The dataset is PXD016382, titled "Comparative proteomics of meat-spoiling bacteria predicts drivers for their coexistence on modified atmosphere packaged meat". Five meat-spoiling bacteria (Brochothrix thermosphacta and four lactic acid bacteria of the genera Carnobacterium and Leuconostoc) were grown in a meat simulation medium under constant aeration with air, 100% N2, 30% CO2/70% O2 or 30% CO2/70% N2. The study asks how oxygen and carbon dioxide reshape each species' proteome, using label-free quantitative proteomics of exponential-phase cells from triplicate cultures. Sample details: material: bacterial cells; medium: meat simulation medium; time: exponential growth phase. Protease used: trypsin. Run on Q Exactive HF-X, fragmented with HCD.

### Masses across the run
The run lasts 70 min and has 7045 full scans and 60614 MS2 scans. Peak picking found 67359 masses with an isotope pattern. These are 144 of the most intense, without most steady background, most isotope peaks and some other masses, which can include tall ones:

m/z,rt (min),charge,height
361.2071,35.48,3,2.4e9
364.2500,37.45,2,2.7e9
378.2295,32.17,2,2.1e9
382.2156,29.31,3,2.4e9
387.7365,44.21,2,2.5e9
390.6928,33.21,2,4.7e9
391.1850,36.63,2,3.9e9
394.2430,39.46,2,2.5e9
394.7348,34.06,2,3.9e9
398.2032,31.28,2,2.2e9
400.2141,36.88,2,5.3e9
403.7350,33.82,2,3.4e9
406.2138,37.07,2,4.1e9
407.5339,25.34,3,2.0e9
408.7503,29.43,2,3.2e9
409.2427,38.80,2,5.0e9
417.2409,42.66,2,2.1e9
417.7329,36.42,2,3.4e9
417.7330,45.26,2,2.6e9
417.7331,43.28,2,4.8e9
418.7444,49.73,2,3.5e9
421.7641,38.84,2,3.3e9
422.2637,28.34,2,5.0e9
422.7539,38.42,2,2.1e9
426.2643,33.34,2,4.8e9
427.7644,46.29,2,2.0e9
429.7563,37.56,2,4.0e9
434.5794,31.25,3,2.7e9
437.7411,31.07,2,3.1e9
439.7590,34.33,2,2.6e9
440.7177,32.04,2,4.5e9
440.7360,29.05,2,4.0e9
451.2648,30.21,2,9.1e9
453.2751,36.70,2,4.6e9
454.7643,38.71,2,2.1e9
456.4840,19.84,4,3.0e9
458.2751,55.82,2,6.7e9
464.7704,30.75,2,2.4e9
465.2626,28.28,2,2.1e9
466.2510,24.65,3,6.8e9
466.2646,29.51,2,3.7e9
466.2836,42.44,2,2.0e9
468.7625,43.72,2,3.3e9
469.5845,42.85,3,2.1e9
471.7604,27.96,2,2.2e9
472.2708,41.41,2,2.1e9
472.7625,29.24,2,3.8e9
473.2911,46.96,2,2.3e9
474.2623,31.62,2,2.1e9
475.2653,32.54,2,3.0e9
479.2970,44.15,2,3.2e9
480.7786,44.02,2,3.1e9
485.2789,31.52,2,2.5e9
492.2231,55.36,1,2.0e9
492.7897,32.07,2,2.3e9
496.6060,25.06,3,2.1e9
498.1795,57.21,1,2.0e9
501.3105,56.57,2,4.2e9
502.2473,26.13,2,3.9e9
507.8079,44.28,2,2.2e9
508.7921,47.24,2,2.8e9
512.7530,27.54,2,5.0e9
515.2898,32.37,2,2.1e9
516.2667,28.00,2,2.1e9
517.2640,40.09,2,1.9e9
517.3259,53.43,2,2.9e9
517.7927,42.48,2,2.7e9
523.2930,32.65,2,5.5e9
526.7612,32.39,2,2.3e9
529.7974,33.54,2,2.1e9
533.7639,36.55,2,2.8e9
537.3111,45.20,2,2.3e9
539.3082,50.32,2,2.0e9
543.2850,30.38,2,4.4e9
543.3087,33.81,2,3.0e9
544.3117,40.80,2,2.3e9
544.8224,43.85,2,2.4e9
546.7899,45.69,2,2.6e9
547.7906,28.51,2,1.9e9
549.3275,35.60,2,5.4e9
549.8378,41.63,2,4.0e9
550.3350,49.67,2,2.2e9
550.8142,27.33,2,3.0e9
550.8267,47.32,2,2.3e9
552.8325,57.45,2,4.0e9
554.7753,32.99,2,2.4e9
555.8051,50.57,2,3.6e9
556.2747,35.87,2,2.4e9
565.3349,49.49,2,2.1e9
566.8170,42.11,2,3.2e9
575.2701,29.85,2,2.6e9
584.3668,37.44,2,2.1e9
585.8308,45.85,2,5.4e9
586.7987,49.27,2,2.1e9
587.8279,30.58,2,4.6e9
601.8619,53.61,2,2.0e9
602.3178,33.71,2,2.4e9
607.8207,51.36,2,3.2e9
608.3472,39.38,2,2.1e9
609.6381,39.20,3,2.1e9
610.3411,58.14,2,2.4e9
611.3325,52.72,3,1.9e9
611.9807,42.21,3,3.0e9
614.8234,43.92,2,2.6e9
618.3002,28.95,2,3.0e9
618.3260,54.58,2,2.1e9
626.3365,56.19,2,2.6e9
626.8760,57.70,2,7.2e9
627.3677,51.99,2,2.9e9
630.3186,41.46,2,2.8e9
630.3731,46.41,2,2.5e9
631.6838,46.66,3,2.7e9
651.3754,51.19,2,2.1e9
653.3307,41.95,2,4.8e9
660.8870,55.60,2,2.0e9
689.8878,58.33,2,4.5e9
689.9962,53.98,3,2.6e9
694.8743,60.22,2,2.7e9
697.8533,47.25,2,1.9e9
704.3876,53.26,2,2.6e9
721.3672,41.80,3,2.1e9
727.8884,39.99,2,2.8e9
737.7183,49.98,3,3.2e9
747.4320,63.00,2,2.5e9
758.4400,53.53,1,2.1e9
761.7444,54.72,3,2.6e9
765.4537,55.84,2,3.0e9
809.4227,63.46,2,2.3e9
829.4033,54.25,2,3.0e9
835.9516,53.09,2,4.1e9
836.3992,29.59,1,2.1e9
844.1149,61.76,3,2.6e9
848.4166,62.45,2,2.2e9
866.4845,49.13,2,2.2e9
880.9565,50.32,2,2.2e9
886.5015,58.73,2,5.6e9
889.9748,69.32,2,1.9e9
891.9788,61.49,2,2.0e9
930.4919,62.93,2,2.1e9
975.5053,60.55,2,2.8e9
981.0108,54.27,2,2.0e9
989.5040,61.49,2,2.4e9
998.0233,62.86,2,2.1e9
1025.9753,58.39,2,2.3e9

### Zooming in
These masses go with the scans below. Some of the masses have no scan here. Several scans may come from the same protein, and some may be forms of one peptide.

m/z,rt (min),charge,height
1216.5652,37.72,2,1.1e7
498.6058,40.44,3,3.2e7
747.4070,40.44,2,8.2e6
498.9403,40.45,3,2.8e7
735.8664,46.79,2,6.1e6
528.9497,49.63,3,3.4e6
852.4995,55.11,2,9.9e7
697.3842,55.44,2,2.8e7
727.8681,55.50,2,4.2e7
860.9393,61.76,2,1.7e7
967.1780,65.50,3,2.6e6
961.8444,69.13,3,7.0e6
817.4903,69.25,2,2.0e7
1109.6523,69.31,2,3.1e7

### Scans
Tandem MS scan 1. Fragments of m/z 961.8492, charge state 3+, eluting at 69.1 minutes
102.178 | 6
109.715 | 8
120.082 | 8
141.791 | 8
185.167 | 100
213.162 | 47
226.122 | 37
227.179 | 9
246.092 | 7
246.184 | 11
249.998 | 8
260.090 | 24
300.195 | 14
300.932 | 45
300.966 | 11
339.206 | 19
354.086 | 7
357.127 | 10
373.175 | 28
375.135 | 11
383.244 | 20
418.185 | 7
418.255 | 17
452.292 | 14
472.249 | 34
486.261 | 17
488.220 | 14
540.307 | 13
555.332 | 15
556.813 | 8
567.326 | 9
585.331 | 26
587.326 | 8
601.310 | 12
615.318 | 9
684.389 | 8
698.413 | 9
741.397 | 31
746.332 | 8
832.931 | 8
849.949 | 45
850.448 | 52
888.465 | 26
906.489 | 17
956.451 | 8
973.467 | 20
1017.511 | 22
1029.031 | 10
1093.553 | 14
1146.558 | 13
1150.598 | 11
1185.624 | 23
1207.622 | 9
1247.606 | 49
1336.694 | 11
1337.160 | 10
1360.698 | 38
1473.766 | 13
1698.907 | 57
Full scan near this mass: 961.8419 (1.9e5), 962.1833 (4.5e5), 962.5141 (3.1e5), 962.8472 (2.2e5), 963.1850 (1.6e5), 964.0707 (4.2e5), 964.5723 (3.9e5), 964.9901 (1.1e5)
Candidate: VISGDILEMNLPQIITEEFGETAHVK (0.99)
Assignments: 120.082 (imm. F) | 185.167 (a2) | 213.162 (b2) | 226.122 (int PQ) | 227.179 (int IL) | 246.092 (int MN) | 246.184 (y2) | 260.090 (int SGD) | 300.195 (b3) | 339.206 (b4-18) | 357.127 (int EMN-18) | 373.175 (int ISGD) | 375.135 (int EMN) | 383.244 (y3) | 452.292 (int LPQI) | 472.249 (b5) | 488.220 (int LEMN) | 555.332 (y5) | 567.326 (b6-18) | 585.331 (b6) | 698.413 (b7) | 741.397 (y7) | 849.949 (y15^2) | 850.448 (y15^2 13C) | 888.465 (y8) | 906.489 (y16^2) | 1017.511 (y9) | 1029.031 (y18^2) | 1093.553 (y19^2) | 1146.558 (y10) | 1185.624 (b11) | 1247.606 (y11) | 1360.698 (y12) | 1473.766 (y13) | 1698.907 (y15)

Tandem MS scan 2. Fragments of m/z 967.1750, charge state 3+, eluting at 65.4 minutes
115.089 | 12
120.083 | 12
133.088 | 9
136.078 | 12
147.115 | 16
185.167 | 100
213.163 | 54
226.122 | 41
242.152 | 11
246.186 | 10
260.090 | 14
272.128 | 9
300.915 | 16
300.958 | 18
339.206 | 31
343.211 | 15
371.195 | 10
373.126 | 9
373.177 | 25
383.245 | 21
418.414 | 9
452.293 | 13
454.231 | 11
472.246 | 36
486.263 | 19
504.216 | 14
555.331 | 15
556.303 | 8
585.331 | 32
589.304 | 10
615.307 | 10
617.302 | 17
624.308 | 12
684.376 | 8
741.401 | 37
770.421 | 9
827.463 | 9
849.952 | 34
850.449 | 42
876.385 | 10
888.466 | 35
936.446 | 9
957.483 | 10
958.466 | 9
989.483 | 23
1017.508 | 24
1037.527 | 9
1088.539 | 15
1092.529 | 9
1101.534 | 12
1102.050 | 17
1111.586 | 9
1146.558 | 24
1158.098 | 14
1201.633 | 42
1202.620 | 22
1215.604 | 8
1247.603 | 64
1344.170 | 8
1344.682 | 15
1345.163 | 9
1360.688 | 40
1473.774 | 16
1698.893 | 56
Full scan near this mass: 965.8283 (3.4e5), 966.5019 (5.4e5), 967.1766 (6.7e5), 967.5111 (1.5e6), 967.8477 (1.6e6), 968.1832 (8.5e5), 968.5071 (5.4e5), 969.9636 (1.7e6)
Relative to scan 1, this peptide measures about 15.98 Da heavier. Shared peaks include that scan's y8, y9, y10, y11, y12, y13, y15 and y15^2.
Candidate: VISGDILEM[+15.9949]NLPQIITEEFGETAHVK (0.99)
Assignments: 120.083 (imm. F) | 147.115 (y1) | 185.167 (a2) | 213.163 (b2) | 226.122 (int PQ) | 242.152 (int QI) | 246.186 (y2) | 260.090 (int SGD) | 339.206 (b4-18) | 373.177 (int ISGD) | 383.245 (y3) | 452.293 (int LPQI) | 454.231 (b5-18) | 472.246 (b5) | 504.216 (int LEM[+15.9949]N) | 555.331 (y5) | 585.331 (b6) | 615.307 (y11-18^2) | 624.308 (y11^2) | 684.376 (y6) | 741.401 (y7) | 827.463 (b8) | 849.952 (y15^2) | 850.449 (y15^2 13C) | 888.466 (y8) | 1017.508 (y9) | 1088.539 (b10) | 1146.558 (y10) | 1158.098 (y20^2) | 1201.633 (b11) | 1247.603 (y11) | 1344.170 (y24^2) | 1344.682 (y24^2 13C) | 1360.688 (y12) | 1473.774 (y13) | 1698.893 (y15)

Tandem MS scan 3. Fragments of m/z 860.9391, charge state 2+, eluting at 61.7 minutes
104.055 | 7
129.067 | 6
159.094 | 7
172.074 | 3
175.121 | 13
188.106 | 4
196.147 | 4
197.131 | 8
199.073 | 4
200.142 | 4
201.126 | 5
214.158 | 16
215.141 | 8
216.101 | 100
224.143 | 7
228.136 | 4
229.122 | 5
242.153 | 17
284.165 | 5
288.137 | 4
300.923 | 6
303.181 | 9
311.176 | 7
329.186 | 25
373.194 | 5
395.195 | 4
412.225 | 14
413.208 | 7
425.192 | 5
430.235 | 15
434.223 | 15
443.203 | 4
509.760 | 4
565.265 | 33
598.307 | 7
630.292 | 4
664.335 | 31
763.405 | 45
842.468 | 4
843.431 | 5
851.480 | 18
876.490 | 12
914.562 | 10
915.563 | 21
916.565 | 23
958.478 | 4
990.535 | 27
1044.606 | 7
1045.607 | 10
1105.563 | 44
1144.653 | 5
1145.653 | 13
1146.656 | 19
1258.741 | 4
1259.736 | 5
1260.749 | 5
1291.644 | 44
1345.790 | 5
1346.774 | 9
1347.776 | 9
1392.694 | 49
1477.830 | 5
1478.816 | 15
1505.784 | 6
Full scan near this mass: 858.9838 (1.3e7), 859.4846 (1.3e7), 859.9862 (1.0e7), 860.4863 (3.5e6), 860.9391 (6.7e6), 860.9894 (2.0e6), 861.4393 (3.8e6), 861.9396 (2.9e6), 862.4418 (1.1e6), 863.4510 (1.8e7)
Candidate: TNITWDNIVVMMQR (0.99)
Assignments: 104.055 (imm. M) | 159.094 (imm. W) | 175.121 (y1) | 188.106 (a2) | 197.131 (int IT-18) | 199.073 (b2-17) | 200.142 (int NI-28) | 215.141 (int IT) | 216.101 (b2) | 228.136 (int NI) | 288.137 (int TW) | 303.181 (y2) | 311.176 (b3-18) | 329.186 (b3) | 412.225 (b4-18) | 413.208 (b4-17) | 430.235 (b4) | 434.223 (y3) | 565.265 (y4) | 598.307 (b5-18) | 664.335 (y5) | 763.405 (y6) | 876.490 (y7) | 958.478 (b8) | 990.535 (y8) | 1105.563 (y9) | 1291.644 (y10) | 1392.694 (y11) | 1505.784 (y12)

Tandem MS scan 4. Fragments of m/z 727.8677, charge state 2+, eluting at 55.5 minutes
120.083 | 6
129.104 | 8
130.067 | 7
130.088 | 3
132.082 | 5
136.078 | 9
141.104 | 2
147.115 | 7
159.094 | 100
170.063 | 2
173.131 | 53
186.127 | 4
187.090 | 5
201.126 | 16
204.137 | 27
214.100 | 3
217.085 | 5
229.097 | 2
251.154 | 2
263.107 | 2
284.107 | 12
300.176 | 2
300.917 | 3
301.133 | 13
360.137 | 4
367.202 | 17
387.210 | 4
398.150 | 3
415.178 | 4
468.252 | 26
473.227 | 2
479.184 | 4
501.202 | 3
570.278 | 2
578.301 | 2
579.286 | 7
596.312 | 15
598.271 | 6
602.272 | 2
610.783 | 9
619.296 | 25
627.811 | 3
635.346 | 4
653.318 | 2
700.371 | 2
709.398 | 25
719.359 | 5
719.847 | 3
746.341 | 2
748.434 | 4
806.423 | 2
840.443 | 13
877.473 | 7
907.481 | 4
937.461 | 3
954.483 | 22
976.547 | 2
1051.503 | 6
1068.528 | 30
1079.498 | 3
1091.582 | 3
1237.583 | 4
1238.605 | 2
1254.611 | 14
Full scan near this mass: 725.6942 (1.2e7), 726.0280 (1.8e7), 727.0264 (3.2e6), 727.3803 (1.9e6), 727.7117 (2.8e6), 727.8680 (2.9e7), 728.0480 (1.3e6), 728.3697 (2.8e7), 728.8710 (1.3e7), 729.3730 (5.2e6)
Candidate: SLWNNMLQTYGK (0.99)
Assignments: 129.104 (y1-18) | 130.088 (y1-17) | 136.078 (imm. Y) | 147.115 (y1) | 159.094 (imm. W) | 173.131 (a2) | 186.127 (y2-18) | 201.126 (b2) | 204.137 (y2) | 229.097 (int NN) | 300.176 (int LW) | 301.133 (int WN) | 360.137 (int NNM) | 367.202 (y3) | 387.210 (b3) | 415.178 (int WNN) | 468.252 (y4) | 473.227 (int NNML) | 578.301 (y5-18) | 579.286 (y5-17) | 596.312 (y5) | 598.271 (b5-17) | 619.296 (y10-17^2) | 627.811 (y10^2) | 709.398 (y6) | 719.359 (parent-17^2) | 746.341 (b6) | 840.443 (y7) | 937.461 (y8-17) | 954.483 (y8) | 1051.503 (y9-17) | 1068.528 (y9) | 1237.583 (y10-17) | 1254.611 (y10)
Likely co-fragmented peptide: TDFDVELTSAGTAK, charge 2, m/z 727.86; its peaks: 217.085 (b2) | 479.184 (b4) | 635.346 (y7) | 748.434 (y8) | 877.473 (y9) | 976.547 (y10) | 1079.498 (b10)

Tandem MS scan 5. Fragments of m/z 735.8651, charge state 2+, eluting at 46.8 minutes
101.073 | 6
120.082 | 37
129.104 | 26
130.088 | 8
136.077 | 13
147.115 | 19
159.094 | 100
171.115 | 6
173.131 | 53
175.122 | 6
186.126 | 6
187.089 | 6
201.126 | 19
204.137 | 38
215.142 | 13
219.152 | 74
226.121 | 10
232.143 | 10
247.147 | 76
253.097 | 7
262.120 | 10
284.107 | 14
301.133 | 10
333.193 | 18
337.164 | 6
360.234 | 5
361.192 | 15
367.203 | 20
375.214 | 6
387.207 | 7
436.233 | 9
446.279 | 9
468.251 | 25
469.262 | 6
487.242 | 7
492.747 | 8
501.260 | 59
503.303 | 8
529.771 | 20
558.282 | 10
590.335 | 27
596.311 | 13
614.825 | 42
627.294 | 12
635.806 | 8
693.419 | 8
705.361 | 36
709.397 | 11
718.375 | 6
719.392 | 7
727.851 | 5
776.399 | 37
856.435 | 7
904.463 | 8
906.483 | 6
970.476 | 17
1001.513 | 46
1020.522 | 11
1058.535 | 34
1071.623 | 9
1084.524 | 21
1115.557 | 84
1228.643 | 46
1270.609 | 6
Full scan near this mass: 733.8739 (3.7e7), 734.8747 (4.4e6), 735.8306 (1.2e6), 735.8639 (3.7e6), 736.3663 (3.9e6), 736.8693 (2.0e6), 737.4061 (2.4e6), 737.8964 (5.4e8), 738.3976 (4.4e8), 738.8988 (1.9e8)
Relative to scan 4, the neutral mass is about 15.99 Da heavier. Recurring here: scan 4's b2, b3, y1, y2, y3, y4, y5 and y6. Moved by the same mass, divided by the ion's charge: scan 4's y7 to 856.435, y8 to 970.476, y9 to 1084.524, y10 to 1270.609, y10^2 to 635.806.
Candidate: SLWNNM[+15.9949]LQTYGK (0.99)
Assignments: 101.073 (imm. Q) | 129.104 (y1-18) | 130.088 (y1-17) | 136.077 (imm. Y) | 147.115 (y1) | 159.094 (imm. W) | 173.131 (a2) | 186.126 (y2-18) | 201.126 (b2) | 204.137 (y2) | 367.203 (y3) | 387.207 (b3) | 468.251 (y4) | 596.311 (y5) | 627.294 (y10-17^2) | 635.806 (y10^2) | 709.397 (y6) | 856.435 (y7) | 906.483 (y8-64) | 970.476 (y8) | 1020.522 (y9-64) | 1084.524 (y9) | 1270.609 (y10)

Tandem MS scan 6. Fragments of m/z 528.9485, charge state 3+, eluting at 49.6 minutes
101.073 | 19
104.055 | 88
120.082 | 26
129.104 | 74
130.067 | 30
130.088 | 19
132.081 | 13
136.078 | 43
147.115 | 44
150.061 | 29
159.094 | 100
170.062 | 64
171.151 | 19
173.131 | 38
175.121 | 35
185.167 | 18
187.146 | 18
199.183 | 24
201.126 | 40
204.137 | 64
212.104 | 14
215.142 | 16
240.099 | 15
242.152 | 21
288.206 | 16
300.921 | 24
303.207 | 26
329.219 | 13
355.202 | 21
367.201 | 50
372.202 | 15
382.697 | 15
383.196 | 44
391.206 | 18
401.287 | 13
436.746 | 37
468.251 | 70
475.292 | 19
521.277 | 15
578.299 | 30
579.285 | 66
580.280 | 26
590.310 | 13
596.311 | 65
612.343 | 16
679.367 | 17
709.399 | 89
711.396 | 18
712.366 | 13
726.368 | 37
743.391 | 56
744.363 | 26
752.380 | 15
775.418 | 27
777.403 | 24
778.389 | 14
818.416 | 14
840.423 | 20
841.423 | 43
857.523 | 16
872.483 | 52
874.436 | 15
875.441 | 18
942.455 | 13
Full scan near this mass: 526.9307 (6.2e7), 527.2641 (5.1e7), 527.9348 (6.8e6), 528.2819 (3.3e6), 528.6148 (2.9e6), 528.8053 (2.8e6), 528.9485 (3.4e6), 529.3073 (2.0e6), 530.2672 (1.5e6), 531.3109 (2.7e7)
Candidate: KSLWNNMLQTYGK isolated at M+2 (0.99)
Assignments: 101.073 (imm. Q) | 104.055 (imm. M) | 129.104 (y1-18) | 130.088 (y1-17) | 136.078 (imm. Y) | 147.115 (y1) | 159.094 (imm. W) | 173.131 (int SL-28) | 201.126 (int SL) | 204.137 (y2) | 242.152 (int LQ) | 329.219 (b3) | 355.202 (y6^2) | 367.201 (y3) | 372.202 (b6^2) | 468.251 (y4) | 578.299 (y5-18) | 579.285 (y5-17) | 596.311 (y5) | 709.399 (y6) | 726.368 (b6-17) | 743.391 (b6) | 874.436 (b7) | 875.441 (b7 13C)

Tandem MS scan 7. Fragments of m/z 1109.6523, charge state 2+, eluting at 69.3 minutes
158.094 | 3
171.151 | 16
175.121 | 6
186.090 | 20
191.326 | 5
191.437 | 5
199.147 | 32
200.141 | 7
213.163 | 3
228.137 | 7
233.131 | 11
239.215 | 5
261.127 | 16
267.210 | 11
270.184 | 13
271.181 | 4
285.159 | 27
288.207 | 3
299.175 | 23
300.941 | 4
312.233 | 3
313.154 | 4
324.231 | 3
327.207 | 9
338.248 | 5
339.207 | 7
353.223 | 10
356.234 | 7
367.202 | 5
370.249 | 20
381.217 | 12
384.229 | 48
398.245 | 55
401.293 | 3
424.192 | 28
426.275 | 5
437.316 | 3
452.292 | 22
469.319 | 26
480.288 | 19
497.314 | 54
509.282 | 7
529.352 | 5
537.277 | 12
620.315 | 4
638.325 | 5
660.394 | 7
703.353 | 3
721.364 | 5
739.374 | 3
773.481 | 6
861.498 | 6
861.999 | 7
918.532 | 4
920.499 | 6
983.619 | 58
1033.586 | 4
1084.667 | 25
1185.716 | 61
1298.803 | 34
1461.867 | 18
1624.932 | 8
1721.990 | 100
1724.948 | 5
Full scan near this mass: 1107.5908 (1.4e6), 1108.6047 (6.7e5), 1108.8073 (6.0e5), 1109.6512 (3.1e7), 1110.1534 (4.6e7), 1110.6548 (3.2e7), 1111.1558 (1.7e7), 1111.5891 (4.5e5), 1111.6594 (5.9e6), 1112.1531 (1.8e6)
Candidate: VVANLPYYITTPILMQLLR (0.99)
Assignments: 158.094 (y1-17) | 171.151 (a2) | 175.121 (y1) | 186.090 (int AN) | 199.147 (b2) | 200.141 (int NL-28) | 228.137 (int NL) | 233.131 (int PY-28) | 261.127 (int PY) | 270.184 (b3) | 271.181 (y2-17) | 285.159 (int VAN) | 288.207 (y2) | 299.175 (int ANL) | 324.231 (int PIL) | 356.234 (a4) | 367.202 (b4-17) | 384.229 (b4) | 398.245 (int VANL) | 401.293 (y3) | 424.192 (int PYY) | 469.319 (a5) | 480.288 (b5-17) | 497.314 (b5) | 529.352 (y4) | 537.277 (int LPYY) | 638.325 (int PYYIT) | 660.394 (y5) | 739.374 (int PYYITT) | 773.481 (y6) | 861.498 (y14^2) | 861.999 (y14^2 13C) | 920.499 (b8) | 983.619 (y8) | 1033.586 (b9) | 1084.667 (y9) | 1185.716 (y10) | 1298.803 (y11) | 1461.867 (y12) | 1624.932 (y13) | 1721.990 (y14)

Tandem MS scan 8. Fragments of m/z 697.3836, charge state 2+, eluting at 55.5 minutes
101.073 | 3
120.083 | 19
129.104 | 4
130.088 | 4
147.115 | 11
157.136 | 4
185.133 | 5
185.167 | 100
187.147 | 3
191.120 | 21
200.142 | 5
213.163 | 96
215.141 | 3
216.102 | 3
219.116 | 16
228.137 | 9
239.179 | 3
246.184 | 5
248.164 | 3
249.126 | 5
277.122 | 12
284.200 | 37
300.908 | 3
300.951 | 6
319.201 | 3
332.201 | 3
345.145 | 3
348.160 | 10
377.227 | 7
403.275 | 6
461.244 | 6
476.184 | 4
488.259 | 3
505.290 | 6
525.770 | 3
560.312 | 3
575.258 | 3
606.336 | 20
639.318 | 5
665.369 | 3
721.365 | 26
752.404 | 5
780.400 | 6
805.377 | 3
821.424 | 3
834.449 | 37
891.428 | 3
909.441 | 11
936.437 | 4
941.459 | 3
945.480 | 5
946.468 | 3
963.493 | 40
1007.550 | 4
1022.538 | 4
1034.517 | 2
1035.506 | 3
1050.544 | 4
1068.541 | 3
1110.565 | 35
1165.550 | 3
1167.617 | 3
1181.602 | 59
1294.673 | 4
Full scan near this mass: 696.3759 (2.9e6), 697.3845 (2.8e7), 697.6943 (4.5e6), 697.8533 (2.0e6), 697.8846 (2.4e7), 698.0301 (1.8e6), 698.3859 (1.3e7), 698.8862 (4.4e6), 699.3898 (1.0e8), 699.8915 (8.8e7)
Candidate: VLAFEIDTQMVK (0.99)
Assignments: 101.073 (imm. Q) | 120.083 (imm. F) | 129.104 (y1-18) | 130.088 (y1-17) | 147.115 (y1) | 157.136 (int LA-28) | 185.133 (int LA) | 185.167 (a2) | 191.120 (int AF-28) | 213.163 (b2) | 219.116 (int AF) | 246.184 (y2) | 249.126 (int FE-28) | 277.122 (int FE) | 284.200 (b3) | 332.201 (int LAF) | 345.145 (int DTQ) | 348.160 (int AFE) | 377.227 (y3) | 461.244 (int LAFE) | 476.184 (int DTQM) | 488.259 (y4-17) | 505.290 (y4) | 560.312 (b5) | 606.336 (y5) | 721.365 (y6) | 834.449 (y7) | 945.480 (y8-18) | 946.468 (y8-17) | 963.493 (y8) | 1110.565 (y9) | 1181.602 (y10)

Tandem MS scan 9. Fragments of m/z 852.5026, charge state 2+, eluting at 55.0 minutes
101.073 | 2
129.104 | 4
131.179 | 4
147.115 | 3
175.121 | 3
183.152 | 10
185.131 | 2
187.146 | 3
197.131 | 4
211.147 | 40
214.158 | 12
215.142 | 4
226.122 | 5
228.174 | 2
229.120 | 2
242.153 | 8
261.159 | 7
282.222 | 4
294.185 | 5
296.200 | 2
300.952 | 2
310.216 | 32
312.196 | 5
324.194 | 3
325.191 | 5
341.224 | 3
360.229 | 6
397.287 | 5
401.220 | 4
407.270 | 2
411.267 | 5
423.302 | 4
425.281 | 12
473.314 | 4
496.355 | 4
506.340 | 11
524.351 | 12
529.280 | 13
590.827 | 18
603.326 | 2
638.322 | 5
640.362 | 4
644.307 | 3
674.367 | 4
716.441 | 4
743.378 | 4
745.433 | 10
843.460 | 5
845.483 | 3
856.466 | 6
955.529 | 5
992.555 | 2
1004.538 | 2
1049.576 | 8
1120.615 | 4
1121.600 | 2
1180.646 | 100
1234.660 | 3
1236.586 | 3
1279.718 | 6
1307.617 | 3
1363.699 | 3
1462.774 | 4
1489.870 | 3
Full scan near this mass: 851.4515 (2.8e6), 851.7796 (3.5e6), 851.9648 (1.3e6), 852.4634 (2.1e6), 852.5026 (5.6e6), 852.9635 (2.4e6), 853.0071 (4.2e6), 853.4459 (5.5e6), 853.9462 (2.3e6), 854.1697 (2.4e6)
Candidate: LTPLVPQVIVDQPER (0.99)
Assignments: 101.073 (imm. Q) | 175.121 (y1) | 183.152 (int PL-28) | 187.146 (a2) | 197.131 (b2-18) | 211.147 (int PL) | 215.142 (b2) | 226.122 (int PQ) | 294.185 (b3-18) | 310.216 (int PLV) | 312.196 (b3) | 325.191 (int VPQ) | 397.287 (a4) | 401.220 (y3) | 407.270 (b4-18) | 411.267 (int TPLV) | 425.281 (b4) | 496.355 (a5) | 506.340 (b5-18) | 524.351 (b5) | 529.280 (y4) | 590.827 (y10^2) | 640.362 (y11^2) | 644.307 (y5) | 743.378 (y6) | 745.433 (y13^2) | 856.466 (y7) | 955.529 (y8) | 1180.646 (y10) | 1279.718 (y11) | 1489.870 (y13)
Likely co-fragmented peptide: QIVENAGFEGSVIVNK, charge 2, m/z 852.46; its peaks: 147.115 (y1) | 242.153 (b2) | 261.159 (y2) | 341.224 (b3) | 360.229 (y3) | 473.314 (y4) | 716.441 (y7) | 845.483 (y8) | 992.555 (y9) | 1049.576 (y10) | 1120.615 (y11) | 1234.660 (y12) | 1363.699 (y13) | 1462.774 (y14)

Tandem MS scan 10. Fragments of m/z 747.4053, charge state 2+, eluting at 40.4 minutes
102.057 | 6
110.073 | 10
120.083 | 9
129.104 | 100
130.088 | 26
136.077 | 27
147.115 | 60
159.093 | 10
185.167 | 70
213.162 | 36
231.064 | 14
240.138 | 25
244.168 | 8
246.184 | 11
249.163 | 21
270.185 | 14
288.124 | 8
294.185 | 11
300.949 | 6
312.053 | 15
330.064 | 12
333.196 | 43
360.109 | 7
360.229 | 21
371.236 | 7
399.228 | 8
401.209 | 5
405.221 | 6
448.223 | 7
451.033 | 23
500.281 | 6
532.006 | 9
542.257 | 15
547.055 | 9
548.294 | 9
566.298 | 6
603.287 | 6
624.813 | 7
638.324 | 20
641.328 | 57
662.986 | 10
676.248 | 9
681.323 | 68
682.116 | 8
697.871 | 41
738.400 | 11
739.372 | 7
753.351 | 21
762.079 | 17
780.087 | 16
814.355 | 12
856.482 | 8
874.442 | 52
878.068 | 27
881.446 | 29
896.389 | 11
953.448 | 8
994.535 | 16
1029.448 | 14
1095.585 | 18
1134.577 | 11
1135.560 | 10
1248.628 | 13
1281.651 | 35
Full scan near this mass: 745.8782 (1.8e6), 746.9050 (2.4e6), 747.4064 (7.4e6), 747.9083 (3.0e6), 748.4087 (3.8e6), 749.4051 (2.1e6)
Candidate: VLGETLKDYDNVK (0.99)
Assignments: 102.057 (imm. E) | 129.104 (y1-18) | 130.088 (y1-17) | 136.077 (imm. Y) | 147.115 (y1) | 185.167 (a2) | 213.162 (b2) | 246.184 (y2) | 270.185 (b3) | 288.124 (int GET) | 360.229 (y3) | 371.236 (b7^2) | 399.228 (b4) | 401.209 (int LGET) | 500.281 (b5) | 548.294 (y9^2) | 624.813 (b11^2) | 638.324 (y5) | 641.328 (y11^2) | 697.871 (y12^2) | 738.400 (parent-18^2) | 753.351 (y6) | 856.482 (b8) | 881.446 (y7) | 994.535 (y8) | 1095.585 (y9) | 1134.577 (b10) | 1248.628 (b11) | 1281.651 (y11)

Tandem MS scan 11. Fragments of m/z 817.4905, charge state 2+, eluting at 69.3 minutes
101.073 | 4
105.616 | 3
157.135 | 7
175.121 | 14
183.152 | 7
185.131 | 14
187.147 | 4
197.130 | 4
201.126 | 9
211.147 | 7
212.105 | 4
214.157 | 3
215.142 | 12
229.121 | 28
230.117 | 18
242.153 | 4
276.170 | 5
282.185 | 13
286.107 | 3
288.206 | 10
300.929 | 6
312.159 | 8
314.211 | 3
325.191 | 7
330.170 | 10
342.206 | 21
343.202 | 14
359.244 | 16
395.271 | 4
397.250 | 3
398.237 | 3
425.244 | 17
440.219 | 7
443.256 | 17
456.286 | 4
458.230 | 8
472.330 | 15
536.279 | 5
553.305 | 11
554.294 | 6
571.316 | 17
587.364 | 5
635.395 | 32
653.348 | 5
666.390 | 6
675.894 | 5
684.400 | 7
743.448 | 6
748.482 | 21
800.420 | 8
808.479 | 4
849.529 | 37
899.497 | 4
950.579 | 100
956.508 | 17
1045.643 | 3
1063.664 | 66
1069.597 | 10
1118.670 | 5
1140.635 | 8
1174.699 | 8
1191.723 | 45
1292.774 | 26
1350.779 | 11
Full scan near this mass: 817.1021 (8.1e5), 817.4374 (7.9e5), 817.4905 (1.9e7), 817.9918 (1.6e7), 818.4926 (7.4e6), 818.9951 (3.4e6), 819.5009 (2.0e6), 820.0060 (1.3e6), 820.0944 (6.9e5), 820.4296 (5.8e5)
Candidate: LDLTQLTTLYLALR (0.99)
Assignments: 101.073 (imm. Q) | 157.135 (int LA-28) | 175.121 (y1) | 185.131 (int LA) | 187.147 (int LT-28) | 197.130 (int LT-18) | 201.126 (a2) | 212.105 (int TQ-18) | 214.157 (int QL-28) | 215.142 (int LT) | 229.121 (b2) | 230.117 (int TQ) | 242.153 (int QL) | 288.206 (y2) | 312.159 (int DLT-18) | 314.211 (a3) | 325.191 (int LTQ-18) | 330.170 (int DLT) | 342.206 (b3) | 343.202 (int LTQ) | 359.244 (y3) | 425.244 (b4-18) | 443.256 (b4) | 456.286 (int LTQL) | 458.230 (int DLTQ) | 472.330 (y4) | 553.305 (b5-18) | 554.294 (b5-17) | 571.316 (b5) | 587.364 (y10-18^2) | 635.395 (y5) | 666.390 (b6-18) | 684.400 (b6) | 748.482 (y6) | 808.479 (parent-18^2) | 849.529 (y7) | 950.579 (y8) | 1063.664 (y9) | 1174.699 (y10-17) | 1191.723 (y10) | 1292.774 (y11)

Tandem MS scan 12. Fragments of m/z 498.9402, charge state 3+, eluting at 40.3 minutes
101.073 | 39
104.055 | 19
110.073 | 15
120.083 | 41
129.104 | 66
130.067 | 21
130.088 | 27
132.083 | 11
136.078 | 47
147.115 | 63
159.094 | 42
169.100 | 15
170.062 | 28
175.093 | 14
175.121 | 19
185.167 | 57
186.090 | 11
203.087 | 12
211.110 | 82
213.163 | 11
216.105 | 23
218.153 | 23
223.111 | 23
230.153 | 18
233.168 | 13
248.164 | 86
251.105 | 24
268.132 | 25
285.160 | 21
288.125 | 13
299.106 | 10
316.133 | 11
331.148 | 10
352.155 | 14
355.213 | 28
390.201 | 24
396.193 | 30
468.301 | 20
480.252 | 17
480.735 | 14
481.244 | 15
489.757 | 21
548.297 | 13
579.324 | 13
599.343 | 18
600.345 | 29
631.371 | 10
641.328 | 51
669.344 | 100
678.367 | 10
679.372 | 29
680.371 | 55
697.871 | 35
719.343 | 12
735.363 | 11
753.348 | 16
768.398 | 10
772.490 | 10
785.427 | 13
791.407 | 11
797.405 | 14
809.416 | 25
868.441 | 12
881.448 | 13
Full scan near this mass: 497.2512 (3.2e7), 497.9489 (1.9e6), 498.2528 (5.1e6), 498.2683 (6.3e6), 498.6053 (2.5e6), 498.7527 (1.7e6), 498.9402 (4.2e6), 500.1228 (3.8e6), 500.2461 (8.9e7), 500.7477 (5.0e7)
Candidate: VLGETLKDYDNVK isolated at M+1 (0.99)
Assignments: 129.104 (y1-18) | 130.088 (y1-17) | 136.078 (imm. Y) | 147.115 (y1) | 185.167 (a2) | 213.163 (b2) | 288.125 (int GET) | 548.297 (y9^2) | 641.328 (y11^2) | 697.871 (y12^2) | 753.348 (y6) | 881.448 (y7)

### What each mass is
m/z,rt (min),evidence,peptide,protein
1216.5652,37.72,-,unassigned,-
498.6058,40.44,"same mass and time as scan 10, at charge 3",VLGETLKDYDNVK,rsmA
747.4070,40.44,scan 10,VLGETLKDYDNVK,rsmA
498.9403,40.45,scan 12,VLGETLKDYDNVK isolated at M+1,rsmA
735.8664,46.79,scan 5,SLWNNM[+15.9949]LQTYGK,rsmA
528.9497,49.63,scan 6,KSLWNNMLQTYGK isolated at M+2,rsmA
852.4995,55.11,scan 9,LTPLVPQVIVDQPER,rsmA
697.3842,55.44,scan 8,VLAFEIDTQMVK,rsmA
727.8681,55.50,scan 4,SLWNNMLQTYGK,rsmA
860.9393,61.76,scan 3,TNITWDNIVVMMQR,rsmA
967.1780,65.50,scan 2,VISGDILEM[+15.9949]NLPQIITEEFGETAHVK,rsmA
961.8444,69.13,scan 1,VISGDILEMNLPQIITEEFGETAHVK,rsmA
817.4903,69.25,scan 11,LDLTQLTTLYLALR,rsmA
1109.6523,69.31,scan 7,VVANLPYYITTPILMQLLR,rsmA

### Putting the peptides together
- Scans 1, 2, 3, 4, 5, 6, 7, 8, 9, 10, 11 and 12: 9 peptides of Ribosomal RNA small subunit methyltransferase A (rsmA, A0ABP2B8C0). These scans cover residues 75-158, 210-224, 238-250 and 276-289 of its 295 residues.